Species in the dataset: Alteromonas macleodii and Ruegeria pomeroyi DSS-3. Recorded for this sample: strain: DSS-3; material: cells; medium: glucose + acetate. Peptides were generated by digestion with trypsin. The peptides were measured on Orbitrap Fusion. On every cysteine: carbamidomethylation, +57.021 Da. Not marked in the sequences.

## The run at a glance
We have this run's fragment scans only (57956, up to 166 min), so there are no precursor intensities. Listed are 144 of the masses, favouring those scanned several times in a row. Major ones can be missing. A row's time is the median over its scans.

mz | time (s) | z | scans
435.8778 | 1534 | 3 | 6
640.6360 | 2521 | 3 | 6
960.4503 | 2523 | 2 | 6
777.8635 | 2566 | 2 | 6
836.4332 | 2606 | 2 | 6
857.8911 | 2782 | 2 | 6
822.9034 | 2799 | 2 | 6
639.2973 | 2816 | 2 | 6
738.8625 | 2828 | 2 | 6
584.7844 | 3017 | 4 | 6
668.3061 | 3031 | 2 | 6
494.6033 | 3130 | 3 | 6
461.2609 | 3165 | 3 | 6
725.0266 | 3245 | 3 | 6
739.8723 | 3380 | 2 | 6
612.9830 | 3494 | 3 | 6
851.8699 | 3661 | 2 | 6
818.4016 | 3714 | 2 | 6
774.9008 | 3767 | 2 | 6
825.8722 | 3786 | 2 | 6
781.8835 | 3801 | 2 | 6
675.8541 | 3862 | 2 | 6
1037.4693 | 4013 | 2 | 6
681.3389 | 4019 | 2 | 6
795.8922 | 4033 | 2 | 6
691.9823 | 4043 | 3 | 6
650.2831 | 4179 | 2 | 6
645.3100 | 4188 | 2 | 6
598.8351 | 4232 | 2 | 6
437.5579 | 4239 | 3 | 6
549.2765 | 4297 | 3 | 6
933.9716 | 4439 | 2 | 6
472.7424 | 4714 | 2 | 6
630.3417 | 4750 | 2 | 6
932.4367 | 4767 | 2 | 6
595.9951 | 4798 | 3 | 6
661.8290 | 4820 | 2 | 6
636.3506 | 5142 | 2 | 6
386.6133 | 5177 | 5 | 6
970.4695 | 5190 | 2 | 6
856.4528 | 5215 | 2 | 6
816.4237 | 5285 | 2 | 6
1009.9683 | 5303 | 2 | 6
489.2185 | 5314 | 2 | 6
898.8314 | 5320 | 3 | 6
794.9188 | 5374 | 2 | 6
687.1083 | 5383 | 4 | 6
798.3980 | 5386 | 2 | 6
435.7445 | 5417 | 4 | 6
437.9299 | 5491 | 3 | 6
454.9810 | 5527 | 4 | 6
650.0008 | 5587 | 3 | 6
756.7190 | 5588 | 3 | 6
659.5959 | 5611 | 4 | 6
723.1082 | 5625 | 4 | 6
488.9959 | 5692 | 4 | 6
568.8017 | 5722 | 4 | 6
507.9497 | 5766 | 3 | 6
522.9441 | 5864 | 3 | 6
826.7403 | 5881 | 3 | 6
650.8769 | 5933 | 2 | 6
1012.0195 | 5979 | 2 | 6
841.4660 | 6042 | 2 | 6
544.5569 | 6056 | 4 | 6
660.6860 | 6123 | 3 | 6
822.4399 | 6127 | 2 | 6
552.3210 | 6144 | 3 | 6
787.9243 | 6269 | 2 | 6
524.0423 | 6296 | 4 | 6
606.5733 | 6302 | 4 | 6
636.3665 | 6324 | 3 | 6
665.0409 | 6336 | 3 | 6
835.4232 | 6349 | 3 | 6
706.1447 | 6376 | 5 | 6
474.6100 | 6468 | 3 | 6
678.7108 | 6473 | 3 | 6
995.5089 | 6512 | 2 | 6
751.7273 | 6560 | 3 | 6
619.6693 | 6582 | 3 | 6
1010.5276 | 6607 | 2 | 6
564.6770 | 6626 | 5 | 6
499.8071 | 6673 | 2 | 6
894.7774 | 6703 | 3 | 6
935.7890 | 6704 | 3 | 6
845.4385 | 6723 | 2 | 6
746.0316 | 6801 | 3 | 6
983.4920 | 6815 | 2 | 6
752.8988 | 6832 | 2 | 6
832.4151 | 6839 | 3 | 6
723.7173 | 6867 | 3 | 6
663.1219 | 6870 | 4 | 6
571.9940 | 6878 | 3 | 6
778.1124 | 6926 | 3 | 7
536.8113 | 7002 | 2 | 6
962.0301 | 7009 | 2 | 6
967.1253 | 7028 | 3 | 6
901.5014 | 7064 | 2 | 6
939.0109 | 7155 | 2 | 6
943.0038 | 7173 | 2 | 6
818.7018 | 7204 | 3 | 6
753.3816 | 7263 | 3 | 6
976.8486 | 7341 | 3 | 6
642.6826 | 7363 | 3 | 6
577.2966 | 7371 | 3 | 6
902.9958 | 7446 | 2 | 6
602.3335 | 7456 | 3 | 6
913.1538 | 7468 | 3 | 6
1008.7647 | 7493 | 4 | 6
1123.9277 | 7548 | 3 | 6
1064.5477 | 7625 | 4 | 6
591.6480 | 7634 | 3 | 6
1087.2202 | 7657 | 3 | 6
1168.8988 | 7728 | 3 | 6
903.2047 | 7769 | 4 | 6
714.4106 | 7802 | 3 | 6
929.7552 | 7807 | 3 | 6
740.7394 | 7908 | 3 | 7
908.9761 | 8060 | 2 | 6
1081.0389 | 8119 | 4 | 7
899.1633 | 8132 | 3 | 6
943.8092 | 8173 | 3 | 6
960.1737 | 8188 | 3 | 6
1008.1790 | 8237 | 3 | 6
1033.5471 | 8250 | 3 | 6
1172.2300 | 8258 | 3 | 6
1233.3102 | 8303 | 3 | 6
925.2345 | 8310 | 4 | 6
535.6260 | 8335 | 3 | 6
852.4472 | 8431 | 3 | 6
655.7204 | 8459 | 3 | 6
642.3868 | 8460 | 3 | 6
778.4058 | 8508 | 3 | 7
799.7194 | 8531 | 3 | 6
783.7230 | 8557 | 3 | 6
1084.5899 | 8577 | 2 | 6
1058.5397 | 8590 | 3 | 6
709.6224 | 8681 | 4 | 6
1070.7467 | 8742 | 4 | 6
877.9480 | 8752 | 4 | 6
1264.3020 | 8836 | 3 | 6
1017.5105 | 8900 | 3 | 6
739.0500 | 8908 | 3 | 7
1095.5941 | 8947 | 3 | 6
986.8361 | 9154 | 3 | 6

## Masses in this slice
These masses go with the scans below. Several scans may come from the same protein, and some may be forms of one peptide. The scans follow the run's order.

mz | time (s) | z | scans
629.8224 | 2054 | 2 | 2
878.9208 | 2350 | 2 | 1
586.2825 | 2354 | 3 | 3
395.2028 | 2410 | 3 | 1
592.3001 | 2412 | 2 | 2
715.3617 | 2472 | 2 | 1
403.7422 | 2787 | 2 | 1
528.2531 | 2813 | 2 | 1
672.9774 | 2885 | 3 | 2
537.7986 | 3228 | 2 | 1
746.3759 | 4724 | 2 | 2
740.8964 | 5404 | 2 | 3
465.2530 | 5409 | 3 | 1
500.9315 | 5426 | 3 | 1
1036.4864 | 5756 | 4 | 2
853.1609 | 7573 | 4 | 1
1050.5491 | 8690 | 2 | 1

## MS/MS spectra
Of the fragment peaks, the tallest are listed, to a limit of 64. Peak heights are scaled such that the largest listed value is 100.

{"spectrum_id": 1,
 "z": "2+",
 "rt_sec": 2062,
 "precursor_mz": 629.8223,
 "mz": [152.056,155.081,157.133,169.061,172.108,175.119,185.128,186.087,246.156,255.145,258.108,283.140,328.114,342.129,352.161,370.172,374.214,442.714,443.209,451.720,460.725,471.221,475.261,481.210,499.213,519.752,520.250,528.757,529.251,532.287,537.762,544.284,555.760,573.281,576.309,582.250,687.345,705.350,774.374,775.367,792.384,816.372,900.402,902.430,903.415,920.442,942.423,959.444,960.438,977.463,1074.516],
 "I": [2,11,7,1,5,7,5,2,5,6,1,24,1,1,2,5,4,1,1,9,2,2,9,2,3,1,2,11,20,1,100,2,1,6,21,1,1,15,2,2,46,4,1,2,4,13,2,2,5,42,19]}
Fragment matches: PG internal 155.081, a_2 157.133, y_1 175.119, b_2 185.128, GQ internal 186.087, y_2 246.156, PGQ internal 283.140, PGQS internal 370.172, y_3 374.214, y_8-H2O^2+ 451.720, y_8^2+ 460.725, y_4 475.261, PGQSE internal 499.213, y_10-H2O^2+ 528.757, y_10-NH3^2+ 529.251, y_10^2+ 537.762, y_11^2+ 573.281, y_5 576.309, y_6-H2O 687.345, y_6 705.350, y_7-H2O 774.374, y_7 792.384, y_8-H2O 902.430, y_8-NH3 903.415, y_8 920.442, y_9-H2O 959.444, y_9-NH3 960.438, y_9 977.463, y_10 1074.516
Best candidate: LAPGQSETTQAR (99%)
Protein: HAD-superfamily hydrolase, subfamily IA, variant 1 (SPO0517, Q5LW26)

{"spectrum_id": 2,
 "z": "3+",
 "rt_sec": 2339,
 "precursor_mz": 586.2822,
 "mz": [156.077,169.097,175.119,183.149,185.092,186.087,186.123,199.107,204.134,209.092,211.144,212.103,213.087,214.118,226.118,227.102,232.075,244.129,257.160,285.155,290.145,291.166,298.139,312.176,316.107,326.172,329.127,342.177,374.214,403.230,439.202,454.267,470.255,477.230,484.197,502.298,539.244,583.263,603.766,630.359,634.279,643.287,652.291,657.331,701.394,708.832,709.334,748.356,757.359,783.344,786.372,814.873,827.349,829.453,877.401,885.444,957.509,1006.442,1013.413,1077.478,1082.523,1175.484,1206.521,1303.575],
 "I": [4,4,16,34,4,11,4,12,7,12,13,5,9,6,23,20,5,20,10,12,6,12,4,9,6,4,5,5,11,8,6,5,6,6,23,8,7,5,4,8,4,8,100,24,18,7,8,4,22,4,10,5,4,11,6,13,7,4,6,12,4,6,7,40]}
Fragment matches: PL-CO internal 183.149, DP-CO internal 185.092, y_2-H2O 186.123, y_2 204.134, PL internal 211.144, DP internal 213.087, b_2-H2O 226.118, b_2-NH3 227.102, b_2 244.129, y_3 291.166, PEA internal 298.139, DPL internal 326.172, y_8^2+ 439.202, b_4 454.267, y_5 477.230, y_10^2+ 539.244, y_11^2+ 603.766, y_12-H2O^2+ 643.287, y_12^2+ 652.291, y_13^2+ 708.832, y_13^2+ M+1 709.334, y_7 748.356, y_14^2+ 757.359, y_15^2+ 814.873, y_8 877.401, y_9 1006.442, y_10 1077.478, y_11 1206.521, y_12 1303.575
Best candidate: KDPLPEAEERDGESGK (99%)
Protein: Ferredoxin (SPO1419, Q5LTJ5)
Another precursor seems to contribute: GGAVVEPADGAAR, 2+, precursor 585.30. Ions: y_1 175.119, b_3 186.087, b_4 285.155, y_4 374.214, y_7 657.331, y_8 786.372, y_9 885.444

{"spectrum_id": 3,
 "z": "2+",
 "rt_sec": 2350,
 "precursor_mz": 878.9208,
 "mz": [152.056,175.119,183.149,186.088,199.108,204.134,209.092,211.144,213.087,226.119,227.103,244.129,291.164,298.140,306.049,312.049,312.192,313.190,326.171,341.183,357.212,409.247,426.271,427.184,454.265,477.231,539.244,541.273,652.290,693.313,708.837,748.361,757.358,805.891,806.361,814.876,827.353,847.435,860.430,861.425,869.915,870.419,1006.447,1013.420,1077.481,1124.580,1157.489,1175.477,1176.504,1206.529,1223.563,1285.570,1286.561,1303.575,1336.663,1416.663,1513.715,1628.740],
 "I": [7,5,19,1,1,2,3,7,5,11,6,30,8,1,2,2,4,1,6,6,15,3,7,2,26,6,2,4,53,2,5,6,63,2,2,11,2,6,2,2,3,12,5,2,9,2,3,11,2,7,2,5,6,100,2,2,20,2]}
Same neutral mass as scan 2, in a different charge state and at about the same time. The peaks in common include that scan's y_10, y_10^2+, y_11, y_12, y_12^2+, y_13^2+, y_14^2+ and y_15^2+.
Fragment matches: PL-CO internal 183.149, y_2 204.134, PL internal 211.144, DP internal 213.087, b_2-H2O 226.119, b_2-NH3 227.103, b_2 244.129, y_3 291.164, PEA internal 298.140, a_3 313.190, DPL internal 326.171, b_3 341.183, a_4 426.271, PEAE internal 427.184, b_4 454.265, y_5 477.231, y_10^2+ 539.244, y_12^2+ 652.290, y_13^2+ 708.837, y_7 748.361, y_14^2+ 757.358, y_15-NH3^2+ 806.361, y_15^2+ 814.876, precursor-H2O^2+ 869.915, precursor-NH3^2+ 870.419, y_9 1006.447, y_10 1077.481, y_11 1206.529, y_12-H2O 1285.570, y_12-NH3 1286.561, y_12 1303.575, y_13 1416.663, y_14 1513.715, y_15 1628.740
Best candidate: KDPLPEAEERDGESGK (99%)
Protein: Ferredoxin (SPO1419, Q5LTJ5)

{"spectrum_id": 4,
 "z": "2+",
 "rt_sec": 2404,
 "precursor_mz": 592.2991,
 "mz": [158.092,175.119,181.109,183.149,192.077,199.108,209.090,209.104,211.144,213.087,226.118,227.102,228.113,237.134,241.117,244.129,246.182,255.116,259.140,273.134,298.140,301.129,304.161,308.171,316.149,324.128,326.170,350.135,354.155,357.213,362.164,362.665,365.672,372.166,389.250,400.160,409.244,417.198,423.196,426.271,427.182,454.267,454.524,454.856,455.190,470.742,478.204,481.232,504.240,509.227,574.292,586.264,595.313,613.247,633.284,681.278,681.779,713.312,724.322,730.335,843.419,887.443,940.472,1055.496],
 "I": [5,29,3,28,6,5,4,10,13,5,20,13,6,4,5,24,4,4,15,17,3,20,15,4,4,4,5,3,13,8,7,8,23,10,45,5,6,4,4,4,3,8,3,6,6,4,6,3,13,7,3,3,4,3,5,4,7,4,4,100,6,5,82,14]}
Against scan 2, the neutral mass is about 573.24 Da lighter. Recurring here: scan 2's b_2 and b_4. Moved by the same mass: that scan's y_7 to 175.119 (y_1 here), y_8 to 304.161 (y_2 here), y_10 to 504.240 (y_4 here), y_11 to 633.284 (y_5 here), y_12 to 730.335 (y_6 here).
Fragment matches: y_1-NH3 158.092, y_1 175.119, PL-CO internal 183.149, PL internal 211.144, DP internal 213.087, b_2-H2O 226.118, b_2-NH3 227.102, b_2 244.129, PEA internal 298.140, y_2 304.161, DPL internal 326.170, y_6^2+ 365.672, a_4 426.271, PEAE internal 427.182, b_4 454.267, y_8^2+ 470.742, y_4 504.240, y_5 633.284, y_6-NH3 713.312, y_6 730.335, y_7 843.419, y_8 940.472, y_9 1055.496
Best candidate: KDPLPEAEER (99%)
Protein: Ferredoxin (SPO1419, Q5LTJ5)

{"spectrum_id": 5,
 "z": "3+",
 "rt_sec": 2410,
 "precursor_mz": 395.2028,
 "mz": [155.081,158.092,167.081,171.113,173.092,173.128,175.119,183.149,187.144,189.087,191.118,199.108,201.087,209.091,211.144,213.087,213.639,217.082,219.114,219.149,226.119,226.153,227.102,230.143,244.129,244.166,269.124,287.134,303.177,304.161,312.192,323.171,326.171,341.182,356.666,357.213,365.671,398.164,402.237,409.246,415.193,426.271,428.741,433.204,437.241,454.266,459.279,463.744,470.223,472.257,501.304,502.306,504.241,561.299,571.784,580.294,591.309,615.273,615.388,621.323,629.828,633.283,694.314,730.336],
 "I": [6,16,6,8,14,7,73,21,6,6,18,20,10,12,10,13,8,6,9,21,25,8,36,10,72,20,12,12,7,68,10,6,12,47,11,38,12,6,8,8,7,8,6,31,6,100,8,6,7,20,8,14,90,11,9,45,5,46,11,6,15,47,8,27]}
Same neutral mass as scan 4, in a different charge state and at about the same time. The peaks in common include scan 4's b_2, b_4, y_1, y_2, y_4, y_5, y_6 and y_6^2+.
Fragment matches: y_1-NH3 158.092, EA-CO internal 173.092, y_1 175.119, PL-CO internal 183.149, EA internal 201.087, PL internal 211.144, DP internal 213.087, b_2-H2O 226.119, b_2-NH3 227.102, b_2 244.129, y_2-NH3 287.134, y_2 304.161, b_3-H2O 323.171, DPL internal 326.171, b_3 341.182, y_6-H2O^2+ 356.666, y_6^2+ 365.671, y_3-H2O 415.193, a_4 426.271, y_3 433.204, b_4-NH3 437.241, b_4 454.266, y_4 504.241, y_5-H2O 615.273, y_5 633.283, y_6 730.336
Best candidate: KDPLPEAEER (99%)
Protein: Ferredoxin (SPO1419, Q5LTJ5)

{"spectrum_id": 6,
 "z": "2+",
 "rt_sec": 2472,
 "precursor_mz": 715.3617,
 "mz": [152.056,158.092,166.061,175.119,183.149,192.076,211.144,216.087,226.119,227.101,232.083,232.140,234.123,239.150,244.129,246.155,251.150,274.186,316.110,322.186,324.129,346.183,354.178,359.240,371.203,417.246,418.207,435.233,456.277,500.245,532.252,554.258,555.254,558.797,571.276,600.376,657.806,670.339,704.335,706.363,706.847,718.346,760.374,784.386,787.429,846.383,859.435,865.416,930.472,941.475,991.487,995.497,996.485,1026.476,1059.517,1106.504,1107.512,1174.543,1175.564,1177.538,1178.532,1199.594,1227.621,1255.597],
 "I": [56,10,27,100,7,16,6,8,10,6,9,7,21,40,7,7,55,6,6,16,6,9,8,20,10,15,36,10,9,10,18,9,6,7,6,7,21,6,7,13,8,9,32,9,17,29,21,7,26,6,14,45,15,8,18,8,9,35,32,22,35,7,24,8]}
Fragment matches: y_1-NH3 158.092, y_1 175.119, b_2-NH3 239.150, DEA internal 316.110, b_3-NH3 354.178, b_3 371.203, y_3-NH3 418.207, y_3 435.233, b_4 500.245, y_4-NH3 532.252, b_5-NH3 554.258, b_5 571.276, b_6 670.339, precursor-H2O^2+ 706.363, precursor-NH3^2+ 706.847, y_7 760.374, b_8 784.386, y_8 859.435, y_9 930.472, b_10 995.497, y_10 1059.517, y_11 1174.543, b_12 1255.597
Best candidate: VRDEAVGGPNPYR (99%)
Protein: Glutathione-dependent peroxiredoxin (SPO2103, Q5LRM2)
Another precursor seems to contribute: IHADSSVSVADNGR, 2+, precursor 714.34. Ions: y_2 232.140, b_2 251.150, b_3 322.186, y_3 346.183, y_7 718.346, y_11 1106.504, y_12 1177.538

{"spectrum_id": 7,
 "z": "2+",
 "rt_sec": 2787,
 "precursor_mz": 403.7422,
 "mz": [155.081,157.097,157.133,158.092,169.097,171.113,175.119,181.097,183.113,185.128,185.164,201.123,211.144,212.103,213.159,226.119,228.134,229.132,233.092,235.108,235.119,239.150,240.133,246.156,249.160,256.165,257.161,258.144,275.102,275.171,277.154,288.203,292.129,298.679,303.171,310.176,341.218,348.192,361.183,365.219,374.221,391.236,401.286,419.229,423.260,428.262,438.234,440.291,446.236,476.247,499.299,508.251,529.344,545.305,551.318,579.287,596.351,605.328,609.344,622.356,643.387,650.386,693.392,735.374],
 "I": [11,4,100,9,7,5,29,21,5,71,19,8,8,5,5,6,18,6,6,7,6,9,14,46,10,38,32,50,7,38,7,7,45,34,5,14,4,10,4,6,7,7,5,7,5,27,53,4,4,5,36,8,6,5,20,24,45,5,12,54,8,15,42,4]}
Fragment matches: a_2 157.133, b_2 185.128, LY-CO internal 249.160, b_3 256.165, y_2-H2O 257.161, y_2-NH3 258.144, y_2 275.171, LY internal 277.154, YQ internal 292.129, y_5-NH3^2+ 303.171, ALY internal 348.192, AALY internal 419.229, y_3 438.234, ALYQ internal 476.247, y_4 551.318, y_5-NH3 605.328, y_5 622.356, y_6 693.392
Best candidate: LAALYQK (99%)
Protein: Transcriptional regulator, LysR family (SPO1872, Q5LS96)

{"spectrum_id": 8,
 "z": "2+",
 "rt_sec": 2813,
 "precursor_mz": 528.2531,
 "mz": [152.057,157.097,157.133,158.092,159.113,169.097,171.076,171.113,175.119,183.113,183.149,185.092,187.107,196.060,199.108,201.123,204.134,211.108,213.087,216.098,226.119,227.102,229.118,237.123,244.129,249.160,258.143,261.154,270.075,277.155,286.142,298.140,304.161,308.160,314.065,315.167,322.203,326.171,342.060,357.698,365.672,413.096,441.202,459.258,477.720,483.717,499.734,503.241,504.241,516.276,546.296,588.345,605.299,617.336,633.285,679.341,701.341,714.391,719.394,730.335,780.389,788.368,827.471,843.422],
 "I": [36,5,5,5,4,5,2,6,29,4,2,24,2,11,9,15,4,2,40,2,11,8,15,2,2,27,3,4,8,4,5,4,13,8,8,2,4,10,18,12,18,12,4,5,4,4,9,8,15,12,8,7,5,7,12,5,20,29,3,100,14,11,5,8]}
Against scan 4, the neutral mass is about 128.09 Da lighter. Shared peaks include that scan's y_1, y_2, y_4, y_5, y_6, y_6^2+ and y_7. Moved by the same mass: scan 4's b_4 to 326.171 (b_3 here).
Fragment matches: y_1-NH3 158.092, y_1 175.119, a_2 185.092, PE-CO internal 199.108, b_2 213.087, PE internal 227.102, PEA internal 298.140, y_2 304.161, b_3-H2O 308.160, b_3 326.171, y_6^2+ 365.672, y_4 504.241, y_5 633.285, y_6 730.335, y_7 843.422
Best candidate: DPLPEAEER (99%)
Protein: Ferredoxin (SPO1419, Q5LTJ5)
Another precursor seems to contribute: YITYGPTNK, 2+, precursor 528.77. Ions: y_2 261.154, b_2 277.155, y_4 459.258, y_5 516.276, y_6 679.341, y_7 780.389

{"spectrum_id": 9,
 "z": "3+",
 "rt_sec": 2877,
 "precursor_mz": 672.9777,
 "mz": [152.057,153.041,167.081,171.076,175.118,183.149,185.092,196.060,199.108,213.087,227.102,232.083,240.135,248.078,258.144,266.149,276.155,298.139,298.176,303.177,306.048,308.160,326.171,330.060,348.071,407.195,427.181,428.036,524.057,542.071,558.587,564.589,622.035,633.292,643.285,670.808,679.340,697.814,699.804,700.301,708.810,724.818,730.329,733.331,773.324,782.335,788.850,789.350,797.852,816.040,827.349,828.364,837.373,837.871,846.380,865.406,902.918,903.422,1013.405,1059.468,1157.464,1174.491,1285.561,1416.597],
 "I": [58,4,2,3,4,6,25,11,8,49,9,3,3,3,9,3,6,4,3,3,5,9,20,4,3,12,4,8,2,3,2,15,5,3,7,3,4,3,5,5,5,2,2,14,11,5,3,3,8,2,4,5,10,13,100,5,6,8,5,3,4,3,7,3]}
Against scan 8, the neutral mass is about 961.42 Da heavier. The peaks in common include that scan's b_2 and b_3. Shifted by that mass, divided by the ion's charge: that scan's y_6^2+ to 846.380 (y_15^2+ here).
Fragment matches: a_2 185.092, PE-CO internal 199.108, b_2 213.087, PE internal 227.102, y_2-H2O 258.144, y_2 276.155, PEA internal 298.139, a_3 298.176, b_3-H2O 308.160, b_3 326.171, y_3 407.195, PEAE internal 427.181, y_15^3+ 564.589, y_11^2+ 633.292, y_6 679.340, y_12^2+ 697.814, y_13-NH3^2+ 724.818, y_13^2+ 733.331, y_14-H2O^2+ 788.850, y_14-H2O^2+ M+1 789.350, y_14^2+ 797.852, y_15-H2O^2+ 837.373, y_15-NH3^2+ 837.871, y_15^2+ 846.380, y_8 865.406, y_16^2+ 902.918, y_16^2+ M+1 903.422
Best candidate: DPLPEAEERDGESGKMEK (99%)
Protein: Ferredoxin (SPO1419, Q5LTJ5)

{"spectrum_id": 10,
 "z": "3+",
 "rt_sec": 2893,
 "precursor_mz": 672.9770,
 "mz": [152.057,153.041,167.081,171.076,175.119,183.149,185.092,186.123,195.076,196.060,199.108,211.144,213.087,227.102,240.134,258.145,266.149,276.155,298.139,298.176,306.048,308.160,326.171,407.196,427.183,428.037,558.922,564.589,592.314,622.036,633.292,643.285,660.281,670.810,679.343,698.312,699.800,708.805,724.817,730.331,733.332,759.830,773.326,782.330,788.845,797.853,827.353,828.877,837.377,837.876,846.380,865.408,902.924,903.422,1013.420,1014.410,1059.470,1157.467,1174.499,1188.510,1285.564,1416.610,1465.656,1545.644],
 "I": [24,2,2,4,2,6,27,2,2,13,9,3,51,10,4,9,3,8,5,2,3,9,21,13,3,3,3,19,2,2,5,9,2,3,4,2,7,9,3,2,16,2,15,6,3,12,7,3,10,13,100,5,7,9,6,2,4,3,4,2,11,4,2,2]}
Same precursor as scan 9 and at about the same time. The peaks in common include that scan's y_6, y_8, y_11^2+, y_13^2+, y_14^2+, y_15^2+, y_15^3+ and y_16^2+.
Fragment matches: PL-CO internal 183.149, a_2 185.092, GK internal 186.123, b_2-H2O 195.076, PE-CO internal 199.108, PL internal 211.144, b_2 213.087, PE internal 227.102, y_2-H2O 258.145, y_2 276.155, PEA internal 298.139, a_3 298.176, b_3-H2O 308.160, b_3 326.171, y_3 407.196, PEAE internal 427.183, y_15^3+ 564.589, y_5 592.314, y_11^2+ 633.292, y_6 679.343, y_13-NH3^2+ 724.817, y_13^2+ 733.332, y_14-H2O^2+ 788.845, y_14^2+ 797.853, y_15-H2O^2+ 837.377, y_15-H2O^2+ M+1 837.876, y_15^2+ 846.380, y_8 865.408, y_16^2+ 902.924, y_16^2+ M+1 903.422, y_13 1465.656
Best candidate: DPLPEAEERDGESGKMEK (99%)
Protein: Ferredoxin (SPO1419, Q5LTJ5)

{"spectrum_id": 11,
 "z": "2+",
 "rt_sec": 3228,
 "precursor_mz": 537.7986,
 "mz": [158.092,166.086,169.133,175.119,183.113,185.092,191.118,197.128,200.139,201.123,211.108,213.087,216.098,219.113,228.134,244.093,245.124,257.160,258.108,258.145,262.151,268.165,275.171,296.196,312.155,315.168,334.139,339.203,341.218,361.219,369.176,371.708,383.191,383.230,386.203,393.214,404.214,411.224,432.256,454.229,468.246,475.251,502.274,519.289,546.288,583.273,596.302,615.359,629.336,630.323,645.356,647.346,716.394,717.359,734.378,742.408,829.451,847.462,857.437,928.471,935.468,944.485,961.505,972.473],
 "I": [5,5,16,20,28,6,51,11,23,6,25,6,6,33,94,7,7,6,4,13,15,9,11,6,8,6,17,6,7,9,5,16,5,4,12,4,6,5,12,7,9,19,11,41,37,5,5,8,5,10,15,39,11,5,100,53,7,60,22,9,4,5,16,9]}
Fragment matches: y_1-NH3 158.092, y_1 175.119, LS-H2O internal 183.113, a_2 200.139, LS internal 201.123, b_2-NH3 211.108, SQ internal 216.098, b_2 228.134, y_2-NH3 245.124, SAV internal 258.145, y_2 262.151, y_6-H2O^2+ 315.168, b_3 341.218, y_3 361.219, QSAV internal 386.203, b_4-NH3 411.224, y_4 432.256, y_5 519.289, y_6-H2O 629.336, y_6-NH3 630.323, y_6 647.346, y_7-NH3 717.359, y_7 734.378, y_8-H2O 829.451, y_8 847.462, y_9-NH3 944.485, y_9 961.505
Best candidate: LNLSQSAVSR (99%)
Protein: Transcriptional regulator, LysR family (SPO1872, Q5LS96)
Another precursor seems to contribute: FADPVAAEQK, 2+, precursor 538.28. Ions: b_2 219.113, y_2 275.171, b_3 334.139, y_3 404.214, y_4 475.251, y_5 546.288, y_6 645.356, y_7 742.408, y_8 857.437, y_9 928.471

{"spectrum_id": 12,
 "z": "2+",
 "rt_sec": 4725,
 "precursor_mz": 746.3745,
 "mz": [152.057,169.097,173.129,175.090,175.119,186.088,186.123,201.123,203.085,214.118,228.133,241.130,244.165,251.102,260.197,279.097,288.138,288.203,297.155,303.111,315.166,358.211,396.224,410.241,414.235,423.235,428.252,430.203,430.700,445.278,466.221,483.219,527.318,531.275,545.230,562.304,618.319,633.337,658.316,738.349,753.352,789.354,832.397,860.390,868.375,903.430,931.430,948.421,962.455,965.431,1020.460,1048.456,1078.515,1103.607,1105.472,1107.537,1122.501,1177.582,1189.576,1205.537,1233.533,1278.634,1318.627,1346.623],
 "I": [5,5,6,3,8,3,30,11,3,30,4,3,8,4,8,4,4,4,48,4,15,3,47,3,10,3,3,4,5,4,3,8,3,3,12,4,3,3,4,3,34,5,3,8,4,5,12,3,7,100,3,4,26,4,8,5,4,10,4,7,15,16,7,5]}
Fragment matches: VT-CO internal 173.129, y_1 175.119, a_2 186.123, VT internal 201.123, b_2 214.118, b_3-H2O 297.155, b_3 315.166, b_4-H2O 396.224, b_4 414.235, y_3 423.235, y_9^2+ 483.219, b_5 527.318, y_7 753.352, y_8 868.375, y_9 965.431, y_10 1078.515, y_11 1177.582, y_12 1278.634
Best candidate: NVTVIPDGSGEFTR (99%)
Protein: Glutathione-dependent peroxiredoxin (SPO2103, Q5LRM2)

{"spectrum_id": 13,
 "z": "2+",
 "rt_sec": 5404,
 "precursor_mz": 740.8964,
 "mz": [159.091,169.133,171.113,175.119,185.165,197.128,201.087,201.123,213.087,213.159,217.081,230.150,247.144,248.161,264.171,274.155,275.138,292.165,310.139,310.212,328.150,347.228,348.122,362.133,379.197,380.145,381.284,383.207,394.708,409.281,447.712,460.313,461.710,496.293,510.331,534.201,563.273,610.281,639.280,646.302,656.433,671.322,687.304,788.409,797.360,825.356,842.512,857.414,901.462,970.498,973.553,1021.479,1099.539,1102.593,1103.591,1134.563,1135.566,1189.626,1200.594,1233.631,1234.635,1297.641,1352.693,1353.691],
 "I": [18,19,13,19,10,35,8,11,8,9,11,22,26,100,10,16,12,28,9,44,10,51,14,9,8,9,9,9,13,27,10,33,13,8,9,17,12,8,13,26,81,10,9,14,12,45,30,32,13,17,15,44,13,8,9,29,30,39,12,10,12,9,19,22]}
Fragment matches: imm. W 159.091, PV-CO internal 169.133, VI-CO internal 185.165, PV internal 197.128, VT internal 201.123, VI internal 213.159, SE internal 217.081, y_2-H2O 230.150, y_2 248.161, a_2 264.171, b_2-H2O 274.155, b_2-NH3 275.138, b_2 292.165, PVI internal 310.212, y_3 347.228, SEM internal 348.122, YSE-H2O internal 362.133, b_3 379.197, YSE internal 380.145, WPV internal 383.207, PVIV internal 409.281, y_4 460.313, b_7^2+ 461.710, WPVI internal 496.293, PVIVT internal 510.331, SEMW internal 534.201, b_5 639.280, y_6 656.433, a_6 797.360, b_6 825.356, y_7 842.512, y_8 973.553, b_8 1021.479, y_9 1102.593, y_9 M+1 1103.591, b_9 1134.563, b_9 M+1 1135.566, y_10 1189.626, b_10 1233.631, b_10 M+1 1234.635, y_11 1352.693, y_11 M+1 1353.691
Best candidate: KYSEMWPVIVTK (99%)
Protein: Ferredoxin (SPO1419, Q5LTJ5)

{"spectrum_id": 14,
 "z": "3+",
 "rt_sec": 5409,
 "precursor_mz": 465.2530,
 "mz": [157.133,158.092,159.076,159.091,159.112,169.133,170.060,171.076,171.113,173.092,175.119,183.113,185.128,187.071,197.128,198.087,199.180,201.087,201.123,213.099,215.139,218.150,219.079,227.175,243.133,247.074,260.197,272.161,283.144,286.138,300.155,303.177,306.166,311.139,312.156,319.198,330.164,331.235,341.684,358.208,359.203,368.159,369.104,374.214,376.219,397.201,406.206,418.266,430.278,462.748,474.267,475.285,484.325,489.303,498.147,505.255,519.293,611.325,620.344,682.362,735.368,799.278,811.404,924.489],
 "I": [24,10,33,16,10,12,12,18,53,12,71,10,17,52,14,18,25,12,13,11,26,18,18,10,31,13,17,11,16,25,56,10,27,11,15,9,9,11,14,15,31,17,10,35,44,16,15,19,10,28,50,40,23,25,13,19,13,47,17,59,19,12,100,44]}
Fragment matches: y_1-NH3 158.092, b_2 171.113, y_1 175.119, b_3 286.138, LDA internal 300.155, y_5^2+ 306.166, y_6^2+ 341.684, y_7-H2O^2+ 397.201, y_7^2+ 406.206, y_8^2+ 462.748, y_4 474.267, y_9^2+ 519.293, y_5 611.325, y_6 682.362, y_7 811.404, y_8 924.489
Best candidate: GLDALIEAHGLER (99%)
Protein: HAD-superfamily hydrolase, subfamily IA, variant 1 (SPO0517, Q5LW26)
Another precursor seems to contribute: LESVTMDMLGTAK, 3+, precursor 465.90. Ions: y_2 218.150, b_2 243.133, y_3 319.198, b_3 330.164, y_4 376.219, y_5 489.303, y_6 620.344, y_7 735.368

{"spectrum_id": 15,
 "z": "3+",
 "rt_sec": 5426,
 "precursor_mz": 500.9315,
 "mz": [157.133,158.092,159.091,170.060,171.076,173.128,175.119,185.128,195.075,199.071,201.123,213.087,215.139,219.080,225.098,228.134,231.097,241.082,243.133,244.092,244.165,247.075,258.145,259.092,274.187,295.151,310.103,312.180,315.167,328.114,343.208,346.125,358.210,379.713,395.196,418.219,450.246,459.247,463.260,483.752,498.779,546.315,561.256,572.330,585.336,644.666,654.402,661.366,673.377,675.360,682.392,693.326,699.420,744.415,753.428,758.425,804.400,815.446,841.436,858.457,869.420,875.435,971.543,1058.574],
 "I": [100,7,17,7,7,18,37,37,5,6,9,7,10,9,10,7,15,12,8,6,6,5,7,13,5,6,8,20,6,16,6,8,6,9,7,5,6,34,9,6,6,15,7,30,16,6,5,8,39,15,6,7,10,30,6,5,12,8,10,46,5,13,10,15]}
Fragment matches: a_2 157.133, y_1-NH3 158.092, SL-CO internal 173.128, y_1 175.119, b_2 185.128, SL internal 201.123, TL internal 215.139, LN internal 228.134, EE-CO internal 231.097, EE-H2O internal 241.082, LE internal 243.133, EE internal 259.092, y_2-NH3 295.151, y_2 312.180, SLN internal 315.167, EES-H2O internal 328.114, EES internal 346.125, y_3 459.247, y_4 572.330, y_5 673.377, y_6 744.415, y_7-NH3 841.436, y_7 858.457, y_8 971.543, y_9 1058.574
Best candidate: ALEESLNATLFHR (99%)
Protein: Transcriptional regulator, LysR family (SPO1872, Q5LS96)

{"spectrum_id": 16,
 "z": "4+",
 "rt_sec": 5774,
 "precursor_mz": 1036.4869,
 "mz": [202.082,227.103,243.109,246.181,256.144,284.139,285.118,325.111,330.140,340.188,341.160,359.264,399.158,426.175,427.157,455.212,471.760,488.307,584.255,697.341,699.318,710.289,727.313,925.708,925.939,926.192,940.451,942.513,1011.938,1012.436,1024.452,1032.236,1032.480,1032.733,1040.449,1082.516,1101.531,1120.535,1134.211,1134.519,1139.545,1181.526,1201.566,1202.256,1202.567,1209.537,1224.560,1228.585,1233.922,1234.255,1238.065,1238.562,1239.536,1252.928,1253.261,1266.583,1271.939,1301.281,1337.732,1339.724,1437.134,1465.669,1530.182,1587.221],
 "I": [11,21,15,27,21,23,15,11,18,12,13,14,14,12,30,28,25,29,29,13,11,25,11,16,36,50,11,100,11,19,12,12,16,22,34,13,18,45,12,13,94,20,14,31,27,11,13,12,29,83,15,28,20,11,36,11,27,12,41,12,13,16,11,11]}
Fragment matches: no assignments
Best candidate: no confident match

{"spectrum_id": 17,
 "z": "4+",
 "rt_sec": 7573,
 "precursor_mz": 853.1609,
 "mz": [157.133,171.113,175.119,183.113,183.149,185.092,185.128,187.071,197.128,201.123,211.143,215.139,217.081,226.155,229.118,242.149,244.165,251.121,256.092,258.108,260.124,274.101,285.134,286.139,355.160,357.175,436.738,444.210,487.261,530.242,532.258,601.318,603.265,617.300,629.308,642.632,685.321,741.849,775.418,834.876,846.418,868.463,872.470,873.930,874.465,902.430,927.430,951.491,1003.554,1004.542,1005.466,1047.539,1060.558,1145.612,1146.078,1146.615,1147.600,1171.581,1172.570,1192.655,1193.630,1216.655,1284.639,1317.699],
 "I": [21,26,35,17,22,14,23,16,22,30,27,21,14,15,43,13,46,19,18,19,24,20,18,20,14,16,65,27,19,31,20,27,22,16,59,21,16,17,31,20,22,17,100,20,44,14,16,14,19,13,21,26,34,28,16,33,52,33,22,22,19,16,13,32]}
Fragment matches: no assignments
Best candidate: unidentified

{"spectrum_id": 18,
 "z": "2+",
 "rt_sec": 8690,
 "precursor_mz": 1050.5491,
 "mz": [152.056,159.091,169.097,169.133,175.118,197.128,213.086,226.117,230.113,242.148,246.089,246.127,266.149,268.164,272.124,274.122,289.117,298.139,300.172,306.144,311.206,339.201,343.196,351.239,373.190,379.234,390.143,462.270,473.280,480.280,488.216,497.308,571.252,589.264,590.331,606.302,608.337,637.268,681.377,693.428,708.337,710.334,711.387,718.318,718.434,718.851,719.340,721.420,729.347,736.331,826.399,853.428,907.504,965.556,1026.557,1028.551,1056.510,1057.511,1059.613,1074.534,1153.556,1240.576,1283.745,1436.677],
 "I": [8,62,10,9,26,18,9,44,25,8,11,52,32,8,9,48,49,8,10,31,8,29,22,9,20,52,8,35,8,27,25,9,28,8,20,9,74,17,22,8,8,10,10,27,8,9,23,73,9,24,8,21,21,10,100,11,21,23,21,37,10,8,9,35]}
Fragment matches: imm. W 159.091, a_2 246.127, PPA internal 266.149, b_2 274.122, y_2 306.144, PQL internal 339.201, LTQ internal 343.196, b_3 373.190, LPPA internal 379.234, PPALT internal 480.280, b_4 488.216, b_5-H2O 571.252, b_5 589.264, PPALTQ internal 608.337, a_6 708.337, b_6-H2O 718.318, b_6 736.331, y_9 1026.557, b_9-H2O 1056.510, b_9-H2O M+1 1057.511, b_9 1074.534
Best candidate: CIVDTFPQLPPALTQIWT (90%)
Protein: HAD-superfamily hydrolase, subfamily IA, variant 1 (SPO0517, Q5LW26)

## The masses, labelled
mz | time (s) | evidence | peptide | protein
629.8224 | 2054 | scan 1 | LAPGQSETTQAR | HAD-superfamily hydrolase, subfamily IA, variant 1 (Q5LW26)
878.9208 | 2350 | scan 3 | KDPLPEAEERDGESGK | Ferredoxin (Q5LTJ5)
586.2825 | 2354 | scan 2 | KDPLPEAEERDGESGK | Ferredoxin (Q5LTJ5)
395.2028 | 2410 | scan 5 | KDPLPEAEER | Ferredoxin (Q5LTJ5)
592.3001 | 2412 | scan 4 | KDPLPEAEER | Ferredoxin (Q5LTJ5)
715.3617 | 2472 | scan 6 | VRDEAVGGPNPYR | Glutathione-dependent peroxiredoxin (Q5LRM2)
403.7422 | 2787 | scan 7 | LAALYQK | Transcriptional regulator, LysR family (Q5LS96)
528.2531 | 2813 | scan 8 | DPLPEAEER | Ferredoxin (Q5LTJ5)
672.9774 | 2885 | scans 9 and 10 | DPLPEAEERDGESGKMEK | Ferredoxin (Q5LTJ5)
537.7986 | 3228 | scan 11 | LNLSQSAVSR | Transcriptional regulator, LysR family (Q5LS96)
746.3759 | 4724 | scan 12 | NVTVIPDGSGEFTR | Glutathione-dependent peroxiredoxin (Q5LRM2)
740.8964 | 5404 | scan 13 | KYSEMWPVIVTK | Ferredoxin (Q5LTJ5)
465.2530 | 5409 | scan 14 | GLDALIEAHGLER | HAD-superfamily hydrolase, subfamily IA, variant 1 (Q5LW26)
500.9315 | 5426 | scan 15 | ALEESLNATLFHR | Transcriptional regulator, LysR family (Q5LS96)
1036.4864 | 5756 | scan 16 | not assigned | -
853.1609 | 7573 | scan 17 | not assigned | -
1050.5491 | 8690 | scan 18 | CIVDTFPQLPPALTQIWT | HAD-superfamily hydrolase, subfamily IA, variant 1 (Q5LW26)

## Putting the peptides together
- Scans 1, 14 and 18: 3 peptides of HAD-superfamily hydrolase, subfamily IA, variant 1 (SPO0517, Q5LW26). These scans cover residues 59-70, 122-134 and 206-223 of its 223 residues.
- Scans 2, 3, 4, 5, 8, 9, 10 and 13: 5 peptides of Ferredoxin (SPO1419, Q5LTJ5). These scans cover residues 72-102 of its 112 residues.
- Scans 6 and 12: 2 peptides of Glutathione-dependent peroxiredoxin (SPO2103, Q5LRM2). These scans cover residues 16-28 and 101-114 of its 182 residues.
- Scans 7, 11 and 15: 3 peptides of Transcriptional regulator, LysR family (SPO1872, Q5LS96). These scans cover residues 35-44, 48-60 and 120-126 of its 311 residues.